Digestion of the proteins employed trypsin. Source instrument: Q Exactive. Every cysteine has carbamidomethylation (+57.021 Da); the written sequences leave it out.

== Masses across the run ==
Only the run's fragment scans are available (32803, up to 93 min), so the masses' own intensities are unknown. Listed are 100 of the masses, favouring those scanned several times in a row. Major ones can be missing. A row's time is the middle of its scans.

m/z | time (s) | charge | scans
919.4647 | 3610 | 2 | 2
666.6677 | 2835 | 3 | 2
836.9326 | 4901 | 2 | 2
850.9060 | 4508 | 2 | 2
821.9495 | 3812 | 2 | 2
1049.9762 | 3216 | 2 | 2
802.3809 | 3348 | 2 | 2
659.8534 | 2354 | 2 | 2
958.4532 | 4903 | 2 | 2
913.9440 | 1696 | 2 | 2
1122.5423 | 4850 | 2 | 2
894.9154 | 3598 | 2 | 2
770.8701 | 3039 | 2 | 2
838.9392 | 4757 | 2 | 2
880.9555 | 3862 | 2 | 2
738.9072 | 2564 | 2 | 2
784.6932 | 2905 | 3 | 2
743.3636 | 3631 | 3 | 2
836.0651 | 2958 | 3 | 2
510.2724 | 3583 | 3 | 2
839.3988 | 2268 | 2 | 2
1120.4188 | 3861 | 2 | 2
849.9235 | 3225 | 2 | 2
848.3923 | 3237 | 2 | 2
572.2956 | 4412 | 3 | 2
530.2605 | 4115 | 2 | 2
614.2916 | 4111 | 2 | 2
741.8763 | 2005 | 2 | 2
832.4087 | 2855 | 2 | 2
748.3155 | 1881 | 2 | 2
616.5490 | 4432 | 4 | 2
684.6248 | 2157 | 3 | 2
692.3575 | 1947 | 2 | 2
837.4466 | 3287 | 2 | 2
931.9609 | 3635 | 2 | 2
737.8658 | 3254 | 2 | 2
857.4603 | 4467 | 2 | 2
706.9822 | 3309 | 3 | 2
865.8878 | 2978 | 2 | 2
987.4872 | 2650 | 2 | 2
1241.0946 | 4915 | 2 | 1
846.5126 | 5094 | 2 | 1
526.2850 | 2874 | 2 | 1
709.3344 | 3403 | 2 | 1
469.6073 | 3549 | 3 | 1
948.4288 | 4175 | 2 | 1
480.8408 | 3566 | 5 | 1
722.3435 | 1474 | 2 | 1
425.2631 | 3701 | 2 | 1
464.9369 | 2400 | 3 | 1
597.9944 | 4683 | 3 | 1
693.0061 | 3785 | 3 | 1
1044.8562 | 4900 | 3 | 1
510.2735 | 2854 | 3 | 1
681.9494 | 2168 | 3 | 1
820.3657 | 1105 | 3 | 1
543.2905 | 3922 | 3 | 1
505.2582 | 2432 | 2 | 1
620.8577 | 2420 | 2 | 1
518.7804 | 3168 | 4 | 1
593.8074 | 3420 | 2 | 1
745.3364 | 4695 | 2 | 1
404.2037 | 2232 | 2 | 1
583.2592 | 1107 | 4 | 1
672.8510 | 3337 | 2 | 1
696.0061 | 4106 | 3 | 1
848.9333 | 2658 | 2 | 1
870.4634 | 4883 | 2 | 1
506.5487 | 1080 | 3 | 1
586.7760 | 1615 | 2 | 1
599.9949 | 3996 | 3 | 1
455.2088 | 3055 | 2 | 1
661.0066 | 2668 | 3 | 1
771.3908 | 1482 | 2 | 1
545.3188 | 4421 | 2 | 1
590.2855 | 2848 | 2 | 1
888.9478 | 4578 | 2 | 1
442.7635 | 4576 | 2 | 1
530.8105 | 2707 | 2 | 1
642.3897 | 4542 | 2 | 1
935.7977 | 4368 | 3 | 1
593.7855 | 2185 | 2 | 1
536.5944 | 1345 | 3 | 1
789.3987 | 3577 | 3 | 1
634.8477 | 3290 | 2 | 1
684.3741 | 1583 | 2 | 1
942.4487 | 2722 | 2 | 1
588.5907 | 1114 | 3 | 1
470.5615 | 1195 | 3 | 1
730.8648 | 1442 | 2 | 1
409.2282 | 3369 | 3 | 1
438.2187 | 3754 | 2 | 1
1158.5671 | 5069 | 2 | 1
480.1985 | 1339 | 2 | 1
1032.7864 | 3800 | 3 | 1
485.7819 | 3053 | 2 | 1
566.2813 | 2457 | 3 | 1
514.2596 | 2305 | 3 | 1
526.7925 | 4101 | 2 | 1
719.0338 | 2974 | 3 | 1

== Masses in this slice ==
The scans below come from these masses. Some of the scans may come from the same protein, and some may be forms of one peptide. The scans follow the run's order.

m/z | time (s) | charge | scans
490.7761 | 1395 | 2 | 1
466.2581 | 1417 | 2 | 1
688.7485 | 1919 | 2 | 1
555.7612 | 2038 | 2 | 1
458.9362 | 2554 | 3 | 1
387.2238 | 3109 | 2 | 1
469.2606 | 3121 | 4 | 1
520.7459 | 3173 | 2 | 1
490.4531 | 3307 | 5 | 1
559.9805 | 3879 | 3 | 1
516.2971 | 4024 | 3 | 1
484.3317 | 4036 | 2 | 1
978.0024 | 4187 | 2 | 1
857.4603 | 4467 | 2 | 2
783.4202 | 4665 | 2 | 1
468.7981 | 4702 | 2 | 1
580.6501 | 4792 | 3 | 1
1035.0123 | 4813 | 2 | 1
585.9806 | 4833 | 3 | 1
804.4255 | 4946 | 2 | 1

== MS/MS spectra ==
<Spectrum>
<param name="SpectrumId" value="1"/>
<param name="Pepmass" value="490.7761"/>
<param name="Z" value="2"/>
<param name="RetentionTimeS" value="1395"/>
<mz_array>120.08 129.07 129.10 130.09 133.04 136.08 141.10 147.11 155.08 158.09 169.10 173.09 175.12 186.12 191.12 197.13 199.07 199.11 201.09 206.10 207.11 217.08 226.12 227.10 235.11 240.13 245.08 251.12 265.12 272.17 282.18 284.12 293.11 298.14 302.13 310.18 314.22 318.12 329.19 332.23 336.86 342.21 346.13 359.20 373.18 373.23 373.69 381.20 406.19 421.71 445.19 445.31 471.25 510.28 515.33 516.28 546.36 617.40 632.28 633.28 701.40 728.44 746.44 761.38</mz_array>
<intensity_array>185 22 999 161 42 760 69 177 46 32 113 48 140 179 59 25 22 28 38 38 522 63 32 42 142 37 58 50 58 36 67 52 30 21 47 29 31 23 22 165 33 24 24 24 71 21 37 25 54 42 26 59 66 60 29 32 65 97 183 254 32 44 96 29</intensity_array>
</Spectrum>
Peak annotations:
y1 +K: 147.11
y5: 546.36
y6 +A: 617.40
y7 +E: 746.44
b2 +SF: 235.11
y1-H2O: 129.10
y1-NH3: 130.09
y7-H2O: 728.44
a2: 207.11
imm F: 120.08
Ranked matches:
1. SFEALKASK	about even, 60%

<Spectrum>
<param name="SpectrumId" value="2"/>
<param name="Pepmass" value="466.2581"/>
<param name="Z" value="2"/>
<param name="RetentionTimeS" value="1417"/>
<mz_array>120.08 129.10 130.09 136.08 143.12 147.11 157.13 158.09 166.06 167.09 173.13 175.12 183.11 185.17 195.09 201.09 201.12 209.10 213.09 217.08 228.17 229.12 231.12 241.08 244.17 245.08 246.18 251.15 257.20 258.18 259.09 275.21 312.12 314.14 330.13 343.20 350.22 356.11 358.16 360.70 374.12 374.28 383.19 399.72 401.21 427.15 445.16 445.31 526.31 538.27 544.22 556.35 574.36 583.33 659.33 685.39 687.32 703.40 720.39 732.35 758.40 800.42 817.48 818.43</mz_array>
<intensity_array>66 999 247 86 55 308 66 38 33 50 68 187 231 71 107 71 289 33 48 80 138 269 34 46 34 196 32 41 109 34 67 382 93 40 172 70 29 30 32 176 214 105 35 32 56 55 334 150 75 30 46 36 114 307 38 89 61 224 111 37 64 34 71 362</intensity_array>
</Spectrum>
Peak annotations:
y1 +K: 147.11
y5: 574.36
y6 +E: 703.40
y7 +D: 818.43
b2 +LD: 229.12
b3 +E: 358.16
y1-H2O: 129.10
y1-NH3: 130.09
y5-H2O: 556.35
y6-H2O: 685.39
y6-H2O^2: 343.20
y7-H2O: 800.42
a2: 201.12
Ranked matches:
1. LDEKEGLK	more likely than not, 75%

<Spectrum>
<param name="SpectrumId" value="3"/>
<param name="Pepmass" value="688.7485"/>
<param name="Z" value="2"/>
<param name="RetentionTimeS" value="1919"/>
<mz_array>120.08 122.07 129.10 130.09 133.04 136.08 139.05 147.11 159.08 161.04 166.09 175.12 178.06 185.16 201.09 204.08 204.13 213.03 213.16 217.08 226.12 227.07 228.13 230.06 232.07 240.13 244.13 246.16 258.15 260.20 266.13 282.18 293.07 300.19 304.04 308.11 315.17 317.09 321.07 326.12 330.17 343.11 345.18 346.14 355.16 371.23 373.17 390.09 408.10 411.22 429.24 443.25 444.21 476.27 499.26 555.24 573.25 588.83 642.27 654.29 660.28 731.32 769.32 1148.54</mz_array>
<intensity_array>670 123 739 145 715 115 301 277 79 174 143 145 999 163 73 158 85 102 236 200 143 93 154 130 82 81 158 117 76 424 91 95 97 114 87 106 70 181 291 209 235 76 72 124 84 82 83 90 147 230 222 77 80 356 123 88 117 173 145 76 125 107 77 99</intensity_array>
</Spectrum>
Peak annotations:
y1 +F: 166.09
y2 +C: 326.12
y5 +KEA: 654.29
y6 +D: 769.32
b2 +CC: 321.07
b3 +S: 408.10
y2-H2O: 308.11
b3-H2O: 390.09
a1: 133.04
a2: 293.07
internal EDK-H2O: 355.16
internal EDK: 373.17
internal AEDK: 444.21
imm F: 120.08
Ranked matches:
1. CCSAEDKEACF	highly likely, 90%

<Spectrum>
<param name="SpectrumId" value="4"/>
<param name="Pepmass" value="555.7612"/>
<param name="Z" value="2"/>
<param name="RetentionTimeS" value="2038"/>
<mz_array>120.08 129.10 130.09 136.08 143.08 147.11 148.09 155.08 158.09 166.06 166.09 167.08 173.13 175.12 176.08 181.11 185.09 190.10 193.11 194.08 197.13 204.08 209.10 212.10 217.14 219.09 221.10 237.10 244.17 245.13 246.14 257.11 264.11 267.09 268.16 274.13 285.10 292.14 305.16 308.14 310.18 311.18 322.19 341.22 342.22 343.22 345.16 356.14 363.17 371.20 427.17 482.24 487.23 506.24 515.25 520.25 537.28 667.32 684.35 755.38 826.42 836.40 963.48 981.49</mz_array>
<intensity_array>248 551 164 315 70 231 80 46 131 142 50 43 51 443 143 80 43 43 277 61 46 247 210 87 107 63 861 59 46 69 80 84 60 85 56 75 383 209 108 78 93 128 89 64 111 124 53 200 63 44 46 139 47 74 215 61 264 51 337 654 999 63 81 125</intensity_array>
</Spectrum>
Peak annotations:
y1 +R: 175.12
y2 +F: 322.19
y5 +GGT: 537.28
y6 +F: 684.35
y7 +A: 755.38
y8 +A: 826.42
y9 +H: 963.48
y9^2: 482.24
b2 +M(+15.99)H: 285.10
b3 +A: 356.14
b4 +A: 427.17
y1-NH3: 158.09
y2-NH3: 305.16
y5-NH3: 520.25
y6-NH3: 667.32
b2-CH4SO: 221.10
b2-H2O: 267.09
b3-CH4SO: 292.14
b4-CH4SO: 363.17
a2: 257.11
internal AA: 143.08
internal HA-CO: 181.11
internal HA: 209.10
imm F: 120.08
Ranked matches:
1. M(+15.99)HAAFGGTFR	almost certain, 99%

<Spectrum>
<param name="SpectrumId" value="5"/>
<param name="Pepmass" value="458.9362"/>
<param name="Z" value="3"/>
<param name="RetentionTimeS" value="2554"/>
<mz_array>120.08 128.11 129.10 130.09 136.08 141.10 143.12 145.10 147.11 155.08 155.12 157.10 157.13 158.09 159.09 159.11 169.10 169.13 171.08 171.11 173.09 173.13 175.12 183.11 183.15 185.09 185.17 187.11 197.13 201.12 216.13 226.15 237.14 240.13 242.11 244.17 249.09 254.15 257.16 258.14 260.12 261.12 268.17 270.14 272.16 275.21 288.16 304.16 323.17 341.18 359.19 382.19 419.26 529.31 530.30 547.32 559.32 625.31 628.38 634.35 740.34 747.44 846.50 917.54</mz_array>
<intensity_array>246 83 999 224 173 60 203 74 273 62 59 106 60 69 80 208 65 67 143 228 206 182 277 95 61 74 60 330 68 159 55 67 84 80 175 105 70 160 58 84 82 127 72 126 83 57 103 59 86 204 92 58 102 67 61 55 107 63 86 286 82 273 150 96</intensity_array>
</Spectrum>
Peak annotations:
y1 +K: 147.11
y2 +K: 275.21
y4 +GS: 419.26
y5 +Q: 547.32
y6 +S: 634.35
y7 +L: 747.44
y8 +V: 846.50
y9 +A: 917.54
b2 +LG: 171.11
y1-H2O: 129.10
y1-NH3: 130.09
y5-NH3: 530.30
a2: 143.12
internal STA-H2O: 242.11
internal TAV-H2O: 254.15
internal STA: 260.12
internal VST-H2O: 270.14
internal TAV: 272.16
internal VST: 288.16
internal VSTA: 359.19
Ranked matches:
1. LGVSTAVLSQGSKK	almost certain, 99%

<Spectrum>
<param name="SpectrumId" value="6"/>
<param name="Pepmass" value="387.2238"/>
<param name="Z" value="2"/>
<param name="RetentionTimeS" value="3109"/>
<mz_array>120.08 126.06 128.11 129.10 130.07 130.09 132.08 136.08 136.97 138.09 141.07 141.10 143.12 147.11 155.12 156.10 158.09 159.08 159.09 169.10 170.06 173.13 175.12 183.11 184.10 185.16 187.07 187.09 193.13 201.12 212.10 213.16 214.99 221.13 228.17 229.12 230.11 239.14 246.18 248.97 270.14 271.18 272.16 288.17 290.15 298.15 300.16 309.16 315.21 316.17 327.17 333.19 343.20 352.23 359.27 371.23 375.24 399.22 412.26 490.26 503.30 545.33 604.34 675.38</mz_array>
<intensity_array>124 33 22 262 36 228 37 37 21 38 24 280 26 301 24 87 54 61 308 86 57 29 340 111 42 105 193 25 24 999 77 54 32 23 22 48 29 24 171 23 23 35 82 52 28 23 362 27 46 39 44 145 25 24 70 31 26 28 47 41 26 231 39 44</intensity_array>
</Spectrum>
Peak annotations:
y1 +K: 147.11
y2 +V: 246.18
y3 +L: 359.27
y5 +GE: 545.33
b2 +DL: 229.12
y1-H2O: 129.10
y1-NH3: 130.09
y2-H2O: 228.17
a2: 201.12
internal LGE: 300.16
internal GELV: 399.22
Ranked matches:
1. DLGELVK	less likely, 30%

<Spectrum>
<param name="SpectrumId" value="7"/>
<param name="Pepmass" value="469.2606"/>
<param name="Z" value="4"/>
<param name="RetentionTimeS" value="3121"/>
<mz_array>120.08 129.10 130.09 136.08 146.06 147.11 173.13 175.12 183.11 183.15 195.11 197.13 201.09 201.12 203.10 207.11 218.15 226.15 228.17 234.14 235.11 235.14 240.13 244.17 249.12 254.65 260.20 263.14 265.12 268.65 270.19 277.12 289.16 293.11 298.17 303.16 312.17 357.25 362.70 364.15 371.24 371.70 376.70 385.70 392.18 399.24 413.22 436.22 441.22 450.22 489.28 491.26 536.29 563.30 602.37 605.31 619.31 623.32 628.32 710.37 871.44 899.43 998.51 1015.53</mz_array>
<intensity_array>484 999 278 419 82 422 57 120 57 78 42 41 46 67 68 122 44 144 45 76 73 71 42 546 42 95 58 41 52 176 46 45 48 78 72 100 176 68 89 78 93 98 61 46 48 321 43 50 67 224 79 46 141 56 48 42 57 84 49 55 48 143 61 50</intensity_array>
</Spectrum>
Peak annotations:
y1 +K: 147.11
y2 +P: 244.17
y3 +L: 357.25
b2 +RI: 270.19
b3 +E: 399.24
b4 +H: 536.29
b4^2: 268.65
b5 +S: 623.32
b5^2: 312.17
b6^2 +F: 385.70
b7 +E: 899.43
b7^2: 450.22
b8 +V: 998.51
b10^2 +KE: 628.32
y1-H2O: 129.10
y1-NH3: 130.09
y2-H2O: 226.15
b5-H2O^2: 303.16
b6-H2O^2: 376.70
b7-H2O^2: 441.22
a3: 371.24
a7: 871.44
internal SF-CO: 207.11
internal VK: 228.17
internal SF: 235.11
internal YV-CO: 235.14
internal FE-CO: 249.12
internal YV: 263.14
internal EY-CO: 265.12
internal FE: 277.12
internal EY: 293.11
internal SFE: 364.15
internal EYV: 392.18
imm F: 120.08
imm Y: 136.08
Ranked matches:
1. RIEHSFEVKEYVLPK	almost certain, 99%

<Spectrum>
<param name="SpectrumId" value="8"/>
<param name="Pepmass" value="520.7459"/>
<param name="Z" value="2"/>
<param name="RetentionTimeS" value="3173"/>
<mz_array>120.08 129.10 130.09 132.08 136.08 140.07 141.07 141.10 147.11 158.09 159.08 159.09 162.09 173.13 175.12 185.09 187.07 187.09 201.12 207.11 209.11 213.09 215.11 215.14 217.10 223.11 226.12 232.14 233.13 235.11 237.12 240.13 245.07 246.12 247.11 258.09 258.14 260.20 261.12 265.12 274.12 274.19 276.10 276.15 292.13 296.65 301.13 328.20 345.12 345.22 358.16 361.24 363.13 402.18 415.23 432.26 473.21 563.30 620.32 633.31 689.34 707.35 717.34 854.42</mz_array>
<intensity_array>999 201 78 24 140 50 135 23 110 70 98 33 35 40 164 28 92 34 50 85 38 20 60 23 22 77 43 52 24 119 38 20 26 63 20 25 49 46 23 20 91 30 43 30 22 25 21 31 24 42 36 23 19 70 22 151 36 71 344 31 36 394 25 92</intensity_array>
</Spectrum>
Peak annotations:
y1 +R: 175.12
y2 +G: 232.14
y3 +L: 345.22
y4 +S: 432.26
y5 +M: 563.30
y6 +G: 620.32
y7 +S: 707.35
y8 +F: 854.42
b2 +AD: 187.07
y1-NH3: 158.09
y2-NH3: 215.11
y3-NH3: 328.20
y4-NH3: 415.23
y7-H2O: 689.34
a2: 159.08
internal SL-CO: 173.13
internal SL: 201.12
internal FS-CO: 207.11
internal FS-H2O: 217.10
internal FS: 235.11
internal SLG-H2O: 240.13
internal SGM-H2O: 258.09
internal SLG: 258.14
internal FSG-H2O: 274.12
internal SGM: 276.10
internal FSG: 292.13
internal SGMS: 363.13
imm F: 120.08
Ranked matches:
1. ADFSGMSLGR	almost certain, 99%

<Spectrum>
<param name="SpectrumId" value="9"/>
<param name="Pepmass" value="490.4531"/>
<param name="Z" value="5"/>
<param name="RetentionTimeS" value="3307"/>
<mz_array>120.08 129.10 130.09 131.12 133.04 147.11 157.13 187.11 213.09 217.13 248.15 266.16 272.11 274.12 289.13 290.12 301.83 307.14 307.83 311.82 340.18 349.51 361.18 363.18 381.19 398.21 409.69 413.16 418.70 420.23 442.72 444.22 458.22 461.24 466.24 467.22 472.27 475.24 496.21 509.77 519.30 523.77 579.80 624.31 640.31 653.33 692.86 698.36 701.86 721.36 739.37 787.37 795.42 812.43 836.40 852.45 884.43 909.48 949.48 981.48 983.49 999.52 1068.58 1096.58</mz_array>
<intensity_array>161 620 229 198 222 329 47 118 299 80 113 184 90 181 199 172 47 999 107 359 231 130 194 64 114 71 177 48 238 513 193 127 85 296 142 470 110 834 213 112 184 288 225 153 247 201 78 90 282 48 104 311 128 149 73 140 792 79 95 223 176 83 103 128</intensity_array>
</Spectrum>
Peak annotations:
y1 +K: 147.11
y2 +C: 307.14
y3 +L: 420.23
y4 +V: 519.30
y8^2: 466.24
y10^2 +AR: 579.80
y11^2 +F: 653.33
y12^2 +P: 701.86
b2 +HK: 266.16
b3 +D: 381.19
b4 +D: 496.21
b5 +K: 624.31
b6 +P: 721.36
b6^2: 361.18
b7 +D: 836.40
b7^2: 418.70
b8 +L: 949.48
b8^2: 475.24
b9^2 +P: 523.77
b9^3: 349.51
y1-H2O: 129.10
y1-NH3: 130.09
y2-H2O: 289.13
y2-NH3: 290.12
y12-H2O^2: 692.86
b2-H2O: 248.15
b3-H2O: 363.18
b7-H2O^2: 409.69
internal PD: 213.09
internal LC: 274.12
internal PEAD: 413.16
internal PFAR: 472.27
internal PFARPE: 698.36
imm F: 120.08
imm C(cam): 133.04
Ranked matches:
1. HKDDKPDLPPFARPEADVLCK	almost certain, 99%

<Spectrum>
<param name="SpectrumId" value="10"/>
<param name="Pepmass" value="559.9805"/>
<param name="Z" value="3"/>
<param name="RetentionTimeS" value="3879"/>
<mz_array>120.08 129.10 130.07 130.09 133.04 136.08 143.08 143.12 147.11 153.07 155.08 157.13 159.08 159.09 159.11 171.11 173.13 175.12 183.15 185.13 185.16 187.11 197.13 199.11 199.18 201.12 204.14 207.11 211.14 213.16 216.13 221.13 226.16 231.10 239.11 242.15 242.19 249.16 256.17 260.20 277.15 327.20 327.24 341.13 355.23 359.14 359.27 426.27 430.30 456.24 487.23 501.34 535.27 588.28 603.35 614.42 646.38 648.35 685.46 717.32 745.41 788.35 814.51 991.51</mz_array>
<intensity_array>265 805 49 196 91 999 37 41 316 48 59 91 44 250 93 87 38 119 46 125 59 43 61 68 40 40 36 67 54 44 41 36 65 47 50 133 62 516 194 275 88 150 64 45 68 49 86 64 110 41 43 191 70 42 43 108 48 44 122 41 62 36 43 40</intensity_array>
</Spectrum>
Peak annotations:
y1 +K: 147.11
y2 +L: 260.20
y3 +V: 359.27
y4 +A: 430.30
y5 +A: 501.34
y6 +L: 614.42
y7 +A: 685.46
b2 +YI: 277.15
b5 +KPT: 603.35
y1-H2O: 129.10
y1-NH3: 130.09
y2-H2O: 242.19
a2: 249.16
internal AA: 143.08
internal AV-CO: 143.12
internal AL-CO: 157.13
internal AV: 171.11
internal AL: 185.13
internal VL-CO: 185.16
internal PT: 199.11
internal VL: 213.16
internal KP: 226.16
internal TE: 231.10
internal AAV: 242.15
internal ALA: 256.17
internal KPT: 327.20
internal PTC-H2O: 341.13
internal LAAV: 355.23
internal PTC: 359.14
internal KPTC: 487.23
imm C(cam): 133.04
imm Y: 136.08
Ranked matches:
1. YIKPTCTEALAAVLK	almost certain, 99%

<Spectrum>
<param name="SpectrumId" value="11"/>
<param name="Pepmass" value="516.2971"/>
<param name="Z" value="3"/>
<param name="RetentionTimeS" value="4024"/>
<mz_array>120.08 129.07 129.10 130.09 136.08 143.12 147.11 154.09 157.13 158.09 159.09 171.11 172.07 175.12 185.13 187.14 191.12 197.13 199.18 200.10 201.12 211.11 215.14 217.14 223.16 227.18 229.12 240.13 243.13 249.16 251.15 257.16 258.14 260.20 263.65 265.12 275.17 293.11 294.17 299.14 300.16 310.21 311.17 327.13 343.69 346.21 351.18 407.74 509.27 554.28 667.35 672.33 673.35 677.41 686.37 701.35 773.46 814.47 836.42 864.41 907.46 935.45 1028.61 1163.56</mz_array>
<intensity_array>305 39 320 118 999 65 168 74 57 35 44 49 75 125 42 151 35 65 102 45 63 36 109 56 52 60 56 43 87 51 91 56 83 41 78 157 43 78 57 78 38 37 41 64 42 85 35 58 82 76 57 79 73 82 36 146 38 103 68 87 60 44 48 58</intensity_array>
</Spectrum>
Peak annotations:
y1 +K: 147.11
y5: 677.41
y6 +H: 814.47
y6^2: 407.74
y8 +TI: 1028.61
b2 +YE: 293.11
y1-H2O: 129.10
y1-NH3: 130.09
a2: 265.12
imm F: 120.08
imm Y: 136.08
Ranked matches:
1. YEILTIHNLFRK	highly likely, 90%

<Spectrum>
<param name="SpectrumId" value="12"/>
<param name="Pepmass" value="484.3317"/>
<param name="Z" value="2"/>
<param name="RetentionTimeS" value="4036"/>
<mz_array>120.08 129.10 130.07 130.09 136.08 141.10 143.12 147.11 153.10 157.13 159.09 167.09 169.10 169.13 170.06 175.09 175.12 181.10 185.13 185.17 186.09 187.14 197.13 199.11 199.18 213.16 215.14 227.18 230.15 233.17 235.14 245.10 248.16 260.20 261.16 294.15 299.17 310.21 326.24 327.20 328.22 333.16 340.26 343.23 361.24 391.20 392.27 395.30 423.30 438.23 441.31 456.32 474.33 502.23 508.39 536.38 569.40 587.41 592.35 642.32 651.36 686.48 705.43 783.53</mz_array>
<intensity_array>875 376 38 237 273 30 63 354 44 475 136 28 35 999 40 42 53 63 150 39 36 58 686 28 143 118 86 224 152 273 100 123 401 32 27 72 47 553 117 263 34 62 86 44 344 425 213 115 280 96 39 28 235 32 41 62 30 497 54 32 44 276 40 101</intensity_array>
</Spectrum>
Peak annotations:
y1 +K: 147.11
y2 +T: 248.16
y3 +L: 361.24
y4 +I: 474.33
y5 +I: 587.41
y6 +V: 686.48
y7 +P: 783.53
y7^2: 392.27
b2 +LA: 185.13
y1-H2O: 129.10
y1-NH3: 130.09
y2-H2O: 230.15
y3-H2O: 343.23
y4-H2O: 456.32
y5-H2O: 569.40
a2: 157.13
internal PVI: 310.21
internal VII: 326.24
internal IIL: 340.26
internal PVII: 423.30
internal IILT: 441.31
internal PVIIL: 536.38
Ranked matches:
1. LAPVIILTK	almost certain, 99%

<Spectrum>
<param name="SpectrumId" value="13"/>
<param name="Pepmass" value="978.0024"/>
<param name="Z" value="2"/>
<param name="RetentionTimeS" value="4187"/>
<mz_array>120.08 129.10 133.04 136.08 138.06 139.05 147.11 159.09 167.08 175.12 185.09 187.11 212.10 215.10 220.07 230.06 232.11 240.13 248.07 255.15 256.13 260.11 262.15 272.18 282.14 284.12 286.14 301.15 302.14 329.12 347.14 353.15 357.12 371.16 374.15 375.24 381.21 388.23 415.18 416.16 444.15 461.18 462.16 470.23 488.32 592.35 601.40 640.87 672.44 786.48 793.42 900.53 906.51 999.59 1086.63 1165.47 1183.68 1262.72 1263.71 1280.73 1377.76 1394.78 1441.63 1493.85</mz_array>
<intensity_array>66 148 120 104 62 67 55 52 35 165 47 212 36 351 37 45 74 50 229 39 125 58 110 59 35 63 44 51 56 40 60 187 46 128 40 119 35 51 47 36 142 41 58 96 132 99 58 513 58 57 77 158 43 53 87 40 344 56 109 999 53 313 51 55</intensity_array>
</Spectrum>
Peak annotations:
y1 +R: 175.12
y2 +S: 262.15
y3 +I: 375.24
y4 +I: 488.32
y5 +I: 601.40
y6 +A: 672.44
y7 +N: 786.48
y8 +N: 900.53
y9 +V: 999.59
y10 +S: 1086.63
y11 +P: 1183.68
y11^2: 592.35
y12 +P: 1280.73
y12^2: 640.87
y13 +N: 1394.78
y14 +V: 1493.85
b2 +DV: 215.10
b3 +S: 302.14
b4 +C: 462.16
y12-H2O: 1262.72
y12-NH3: 1263.71
y13-NH3: 1377.76
b3-H2O: 284.12
b4-H2O: 444.15
a2: 187.11
internal PS-H2O: 167.08
internal PS: 185.09
internal NP: 212.10
internal SC-CO: 220.07
internal SC-H2O: 230.06
internal CV-CO: 232.11
internal SC: 248.07
internal CV: 260.11
internal PPS: 282.14
internal SVN: 301.15
internal VSC: 347.14
internal CVN: 374.15
internal PPSV: 381.21
internal SCVN: 461.18
imm C(cam): 133.04
Ranked matches:
1. DVSCVNPPSVNNAIIISR	almost certain, 99%

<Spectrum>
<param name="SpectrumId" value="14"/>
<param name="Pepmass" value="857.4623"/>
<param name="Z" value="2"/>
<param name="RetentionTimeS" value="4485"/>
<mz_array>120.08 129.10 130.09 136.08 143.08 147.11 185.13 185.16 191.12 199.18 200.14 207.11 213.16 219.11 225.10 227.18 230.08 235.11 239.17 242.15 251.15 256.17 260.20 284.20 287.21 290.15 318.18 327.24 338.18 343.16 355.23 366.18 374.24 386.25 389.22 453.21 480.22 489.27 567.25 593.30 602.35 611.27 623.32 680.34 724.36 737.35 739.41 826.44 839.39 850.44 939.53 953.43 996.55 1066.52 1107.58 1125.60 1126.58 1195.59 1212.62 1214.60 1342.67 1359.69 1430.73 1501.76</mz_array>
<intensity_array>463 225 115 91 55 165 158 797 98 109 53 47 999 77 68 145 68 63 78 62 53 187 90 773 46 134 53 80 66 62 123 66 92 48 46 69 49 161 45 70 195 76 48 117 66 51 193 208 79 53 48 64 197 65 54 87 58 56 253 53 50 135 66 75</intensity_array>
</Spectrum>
Peak annotations:
y1 +K: 147.11
y2 +L: 260.20
y3 +N: 374.24
y4 +D: 489.27
y5 +L: 602.35
y6 +H: 739.41
y7 +S: 826.44
y8 +L: 939.53
y9 +G: 996.55
y10 +E: 1125.60
y11 +S: 1212.62
y12 +F: 1359.69
y13 +A: 1430.73
y14 +A: 1501.76
b2 +VL: 213.16
b3 +A: 284.20
b4 +A: 355.23
y1-H2O: 129.10
y1-NH3: 130.09
y10-H2O: 1107.58
y11-NH3: 1195.59
y12-NH3: 1342.67
a2: 185.16
a4: 327.24
internal AA: 143.08
internal LA: 185.13
internal AF-CO: 191.12
internal FS-CO: 207.11
internal AF: 219.11
internal SH: 225.10
internal DN: 230.08
internal FS: 235.11
internal HL: 251.15
internal LAA: 256.17
internal AAF: 290.15
internal LSH: 338.18
internal LDN: 343.16
internal HLD: 366.18
internal SHLD: 453.21
internal HLDN: 480.22
imm F: 120.08
Ranked matches:
1. VLAAFSEGLSHLDNLK	almost certain, 99%

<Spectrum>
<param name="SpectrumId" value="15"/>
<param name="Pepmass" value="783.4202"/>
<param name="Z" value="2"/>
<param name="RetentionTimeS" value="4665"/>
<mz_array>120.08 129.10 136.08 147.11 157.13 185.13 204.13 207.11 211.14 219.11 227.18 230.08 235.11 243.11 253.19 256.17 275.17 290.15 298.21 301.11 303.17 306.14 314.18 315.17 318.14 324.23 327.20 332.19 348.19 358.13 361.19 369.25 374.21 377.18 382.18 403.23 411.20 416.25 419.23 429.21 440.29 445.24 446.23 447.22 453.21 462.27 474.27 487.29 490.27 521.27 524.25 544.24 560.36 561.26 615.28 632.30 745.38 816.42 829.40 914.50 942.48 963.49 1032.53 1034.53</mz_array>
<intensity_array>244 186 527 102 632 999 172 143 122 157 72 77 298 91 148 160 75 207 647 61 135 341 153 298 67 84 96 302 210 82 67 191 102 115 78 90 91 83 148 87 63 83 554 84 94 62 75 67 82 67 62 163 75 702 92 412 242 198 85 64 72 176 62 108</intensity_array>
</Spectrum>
Peak annotations:
y1 +K: 147.11
y2 +G: 204.13
y3 +Q: 332.19
y4 +N: 446.23
y5 +D: 561.26
y6 +A: 632.30
y7 +L: 745.38
y8 +A: 816.42
y9 +F: 963.49
y10 +A: 1034.53
b2 +AL: 185.13
b3 +L: 298.21
b4 +A: 369.25
y1-H2O: 129.10
y3-H2O: 314.18
y3-NH3: 315.17
y4-NH3: 429.21
y5-NH3: 544.24
a2: 157.13
internal AY-CO: 207.11
internal AF: 219.11
internal LL: 227.18
internal DN: 230.08
internal AY: 235.11
internal NQ: 243.11
internal ALA: 256.17
internal AFA: 290.15
internal ADN: 301.11
internal AYA: 306.14
internal LAY: 348.19
internal DNQ: 358.13
internal YAF: 382.18
internal AFAL: 403.23
internal LAYA: 419.23
internal AYAF: 453.21
imm F: 120.08
imm Y: 136.08
Ranked matches:
1. ALLAYAFALADNQGK	almost certain, 99%

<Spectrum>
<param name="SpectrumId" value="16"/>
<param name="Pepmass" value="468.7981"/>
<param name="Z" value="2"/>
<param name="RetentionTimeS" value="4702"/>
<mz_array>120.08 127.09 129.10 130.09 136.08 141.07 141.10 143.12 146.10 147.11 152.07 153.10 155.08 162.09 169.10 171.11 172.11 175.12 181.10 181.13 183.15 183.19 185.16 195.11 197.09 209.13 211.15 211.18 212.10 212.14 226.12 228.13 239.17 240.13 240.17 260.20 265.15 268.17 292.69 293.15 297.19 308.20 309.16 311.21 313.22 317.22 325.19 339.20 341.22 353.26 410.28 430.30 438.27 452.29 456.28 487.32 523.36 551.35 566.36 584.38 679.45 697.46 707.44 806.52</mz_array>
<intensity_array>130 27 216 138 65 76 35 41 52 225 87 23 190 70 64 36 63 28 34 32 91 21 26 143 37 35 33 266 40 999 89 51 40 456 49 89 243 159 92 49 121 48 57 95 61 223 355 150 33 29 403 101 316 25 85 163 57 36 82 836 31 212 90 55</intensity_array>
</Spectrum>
Peak annotations: -
Ranked matches: unassigned

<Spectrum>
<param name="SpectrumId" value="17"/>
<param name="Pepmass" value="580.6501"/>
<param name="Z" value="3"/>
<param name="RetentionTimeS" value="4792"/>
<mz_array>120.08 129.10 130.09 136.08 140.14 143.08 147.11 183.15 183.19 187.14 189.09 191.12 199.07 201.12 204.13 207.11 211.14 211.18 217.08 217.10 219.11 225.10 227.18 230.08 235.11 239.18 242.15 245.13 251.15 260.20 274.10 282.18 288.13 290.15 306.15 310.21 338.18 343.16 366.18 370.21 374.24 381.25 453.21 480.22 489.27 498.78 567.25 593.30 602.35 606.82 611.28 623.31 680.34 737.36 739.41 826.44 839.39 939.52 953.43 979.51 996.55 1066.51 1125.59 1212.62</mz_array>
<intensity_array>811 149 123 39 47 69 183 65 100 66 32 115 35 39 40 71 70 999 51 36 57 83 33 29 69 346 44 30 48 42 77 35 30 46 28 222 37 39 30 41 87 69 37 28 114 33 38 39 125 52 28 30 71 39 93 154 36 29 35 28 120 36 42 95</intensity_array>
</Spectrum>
Against scan 14, the neutral mass is about 26.02 Da heavier. Shared peaks include scan 14's y4, y5, y6, y7, y8, y9, y10 and y11. Moved by the same mass: scan 14's b2 to 239.18, b3 to 310.21, b4 to 381.25.
Peak annotations:
y1 +K: 147.11
y2 +L: 260.20
y3 +N: 374.24
y4 +D: 489.27
y5 +L: 602.35
y6 +H: 739.41
y6^2: 370.21
y7 +S: 826.44
y8 +L: 939.52
y9 +G: 996.55
y9^2: 498.78
y10 +E: 1125.59
y11 +S: 1212.62
y11^2: 606.82
b2 +(+26.02)-VL: 239.18
b3 +A: 310.21
b4 +A: 381.25
y1-H2O: 129.10
y1-NH3: 130.09
y9-NH3: 979.51
a2: 211.18
internal AA: 143.08
internal SE-CO: 189.09
internal AF-CO: 191.12
internal SE-H2O: 199.07
internal LS: 201.12
internal FS-CO: 207.11
internal SE: 217.08
internal FS-H2O: 217.10
internal AF: 219.11
internal SH: 225.10
internal DN: 230.08
internal FS: 235.11
internal HL: 251.15
internal SEG: 274.10
internal AFS-H2O: 288.13
internal AAF: 290.15
internal AFS: 306.15
internal LSH: 338.18
internal LDN: 343.16
internal HLD: 366.18
internal SHLD: 453.21
internal HLDN: 480.22
imm F: 120.08
Ranked matches:
1. (+26.02)-VLAAFSEGLSHLDNLK	highly likely, 90%

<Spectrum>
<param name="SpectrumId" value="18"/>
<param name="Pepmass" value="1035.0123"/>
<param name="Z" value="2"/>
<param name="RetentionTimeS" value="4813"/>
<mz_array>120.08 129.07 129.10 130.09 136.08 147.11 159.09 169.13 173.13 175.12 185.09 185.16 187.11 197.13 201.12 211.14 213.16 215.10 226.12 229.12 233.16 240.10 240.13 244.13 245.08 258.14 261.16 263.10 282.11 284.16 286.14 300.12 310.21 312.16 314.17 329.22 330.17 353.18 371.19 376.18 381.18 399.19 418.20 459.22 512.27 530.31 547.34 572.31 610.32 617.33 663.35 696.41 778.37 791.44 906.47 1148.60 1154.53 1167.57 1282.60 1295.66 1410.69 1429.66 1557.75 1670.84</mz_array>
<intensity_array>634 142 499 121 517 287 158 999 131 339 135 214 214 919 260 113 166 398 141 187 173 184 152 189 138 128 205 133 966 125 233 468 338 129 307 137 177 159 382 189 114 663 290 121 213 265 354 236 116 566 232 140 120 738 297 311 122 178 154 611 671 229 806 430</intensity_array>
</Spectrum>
Peak annotations:
y1 +K: 147.11
y4 +PFR: 547.34
y6 +TE(+14.02): 791.44
y7 +D: 906.47
y9 +IE: 1148.60
y10 +F: 1295.66
y11 +D: 1410.69
y12 +F: 1557.75
y13 +L: 1670.84
b3 +DSP: 300.12
b4 +V: 399.19
b5 +L: 512.27
y1-H2O: 129.10
y1-NH3: 130.09
y4-NH3: 530.31
b3-H2O: 282.11
b4-H2O: 381.18
a4: 371.19
internal PV-CO: 169.13
internal SP: 185.09
internal VL-CO: 185.16
internal PV: 197.13
internal VL: 213.16
internal LF-CO: 233.16
internal ED: 245.08
internal LF: 261.16
internal FD: 263.10
internal SPV: 284.16
internal PVL: 310.21
internal PVLFD: 572.31
imm F: 120.08
Ranked matches:
1. DSPVLFDFIEDTE(+14.02)PFRK	highly likely, 90%

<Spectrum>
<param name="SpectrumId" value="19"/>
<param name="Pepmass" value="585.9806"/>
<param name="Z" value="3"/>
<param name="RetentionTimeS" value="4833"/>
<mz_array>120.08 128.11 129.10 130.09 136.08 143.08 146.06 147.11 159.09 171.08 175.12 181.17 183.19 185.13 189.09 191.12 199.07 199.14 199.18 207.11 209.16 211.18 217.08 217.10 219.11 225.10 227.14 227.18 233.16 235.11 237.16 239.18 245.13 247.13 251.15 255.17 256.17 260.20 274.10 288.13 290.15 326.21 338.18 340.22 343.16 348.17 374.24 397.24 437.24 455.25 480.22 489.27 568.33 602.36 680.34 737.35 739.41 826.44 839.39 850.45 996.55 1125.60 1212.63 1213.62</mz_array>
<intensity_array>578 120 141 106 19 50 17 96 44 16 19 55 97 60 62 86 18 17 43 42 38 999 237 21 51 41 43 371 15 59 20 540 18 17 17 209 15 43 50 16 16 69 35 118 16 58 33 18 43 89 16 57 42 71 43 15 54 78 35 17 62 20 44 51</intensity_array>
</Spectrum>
Relative to scan 14, this peptide measures about 42.01 Da heavier. The peaks in common include scan 14's y3, y4, y5, y6, y7, y9, y10 and y11. Moved by the same mass: scan 14's b2 to 255.17, b3 to 326.21, b4 to 397.24.
Peak annotations:
y1 +K: 147.11
y2 +L: 260.20
y3 +N: 374.24
y4 +D: 489.27
y5 +L: 602.36
y6 +H: 739.41
y7 +S: 826.44
y9 +GL: 996.55
y10 +E: 1125.60
y11 +S: 1212.63
y12^2 +F: 680.34
b2 +(+42.01)-VL: 255.17
b3 +A: 326.21
b4 +A: 397.24
y1-H2O: 129.10
y1-NH3: 130.09
b2-H2O: 237.16
a2: 227.18
internal LAA: 256.17
internal SEG: 274.10
internal AAF: 290.15
internal LSH: 338.18
internal LDN: 343.16
internal HLDN: 480.22
imm F: 120.08
Ranked matches:
1. (+42.01)-VLAAFSEGLSHLDNLK	highly likely, 85%

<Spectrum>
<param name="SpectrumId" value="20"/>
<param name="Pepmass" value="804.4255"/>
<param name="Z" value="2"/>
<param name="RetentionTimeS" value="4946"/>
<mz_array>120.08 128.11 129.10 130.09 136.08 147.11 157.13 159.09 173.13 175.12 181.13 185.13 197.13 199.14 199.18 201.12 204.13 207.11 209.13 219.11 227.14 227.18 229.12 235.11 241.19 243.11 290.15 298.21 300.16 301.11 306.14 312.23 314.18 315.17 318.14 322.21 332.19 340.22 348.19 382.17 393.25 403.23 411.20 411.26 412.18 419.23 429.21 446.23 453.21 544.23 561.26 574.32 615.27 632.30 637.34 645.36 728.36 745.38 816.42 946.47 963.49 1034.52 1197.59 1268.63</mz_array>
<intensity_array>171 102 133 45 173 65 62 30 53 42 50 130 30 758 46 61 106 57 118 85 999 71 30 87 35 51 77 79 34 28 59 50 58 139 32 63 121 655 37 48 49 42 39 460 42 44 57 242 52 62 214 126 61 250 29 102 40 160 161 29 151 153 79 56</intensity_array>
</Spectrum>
Relative to scan 15, the neutral mass is about 42.01 Da heavier. Recurring here: scan 15's y3, y4, y5, y6, y7, y8, y9 and y10. Shifted by that mass: scan 15's b2 to 227.14, b3 to 340.22, b4 to 411.26.
Peak annotations:
y1 +K: 147.11
y2 +G: 204.13
y3 +Q: 332.19
y4 +N: 446.23
y5 +D: 561.26
y6 +A: 632.30
y7 +L: 745.38
y8 +A: 816.42
y9 +F: 963.49
y10 +A: 1034.52
y11 +Y: 1197.59
y12 +A: 1268.63
b2 +(+42.01)-AL: 227.14
b3 +L: 340.22
b4 +A: 411.26
b5 +Y: 574.32
b6 +A: 645.36
y1-H2O: 129.10
y1-NH3: 130.09
y3-H2O: 314.18
y3-NH3: 315.17
y4-NH3: 429.21
y5-NH3: 544.23
y6-NH3: 615.27
y7-NH3: 728.36
y9-NH3: 946.47
b2-H2O: 209.13
b3-H2O: 322.21
b4-H2O: 393.25
a2: 199.14
a3: 312.23
internal LA-CO: 157.13
internal LA: 185.13
internal LL-CO: 199.18
internal AY-CO: 207.11
internal AF: 219.11
internal LL: 227.18
internal AY: 235.11
internal NQ: 243.11
internal AFA: 290.15
internal LLA: 298.21
internal LAD: 300.16
internal ADN: 301.11
internal AYA: 306.14
internal LAY: 348.19
internal YAF: 382.17
internal AFAL: 403.23
internal LAYA: 419.23
internal AYAF: 453.21
imm F: 120.08
imm Y: 136.08
Ranked matches:
1. (+42.01)-ALLAYAFALADNQGK	highly likely, 85%

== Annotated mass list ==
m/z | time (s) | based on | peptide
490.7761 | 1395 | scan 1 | SFEALKASK (uncertain)
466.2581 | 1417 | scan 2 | LDEKEGLK (uncertain)
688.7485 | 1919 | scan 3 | CCSAEDKEACF
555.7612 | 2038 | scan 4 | M(+15.99)HAAFGGTFR
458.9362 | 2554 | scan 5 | LGVSTAVLSQGSKK
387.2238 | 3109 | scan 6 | DLGELVK (only a guess)
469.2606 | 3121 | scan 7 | RIEHSFEVKEYVLPK
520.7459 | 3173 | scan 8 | ADFSGMSLGR
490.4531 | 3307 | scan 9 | HKDDKPDLPPFARPEADVLCK
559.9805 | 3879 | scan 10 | YIKPTCTEALAAVLK
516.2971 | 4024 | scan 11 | YEILTIHNLFRK
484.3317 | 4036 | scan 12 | LAPVIILTK
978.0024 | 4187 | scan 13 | DVSCVNPPSVNNAIIISR
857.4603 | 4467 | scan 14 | VLAAFSEGLSHLDNLK
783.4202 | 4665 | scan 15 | ALLAYAFALADNQGK
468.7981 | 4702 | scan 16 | unassigned
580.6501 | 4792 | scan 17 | (+26.02)-VLAAFSEGLSHLDNLK
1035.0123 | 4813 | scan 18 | DSPVLFDFIEDTE(+14.02)PFRK
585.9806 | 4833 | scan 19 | (+42.01)-VLAAFSEGLSHLDNLK
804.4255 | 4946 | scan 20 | (+42.01)-ALLAYAFALADNQGK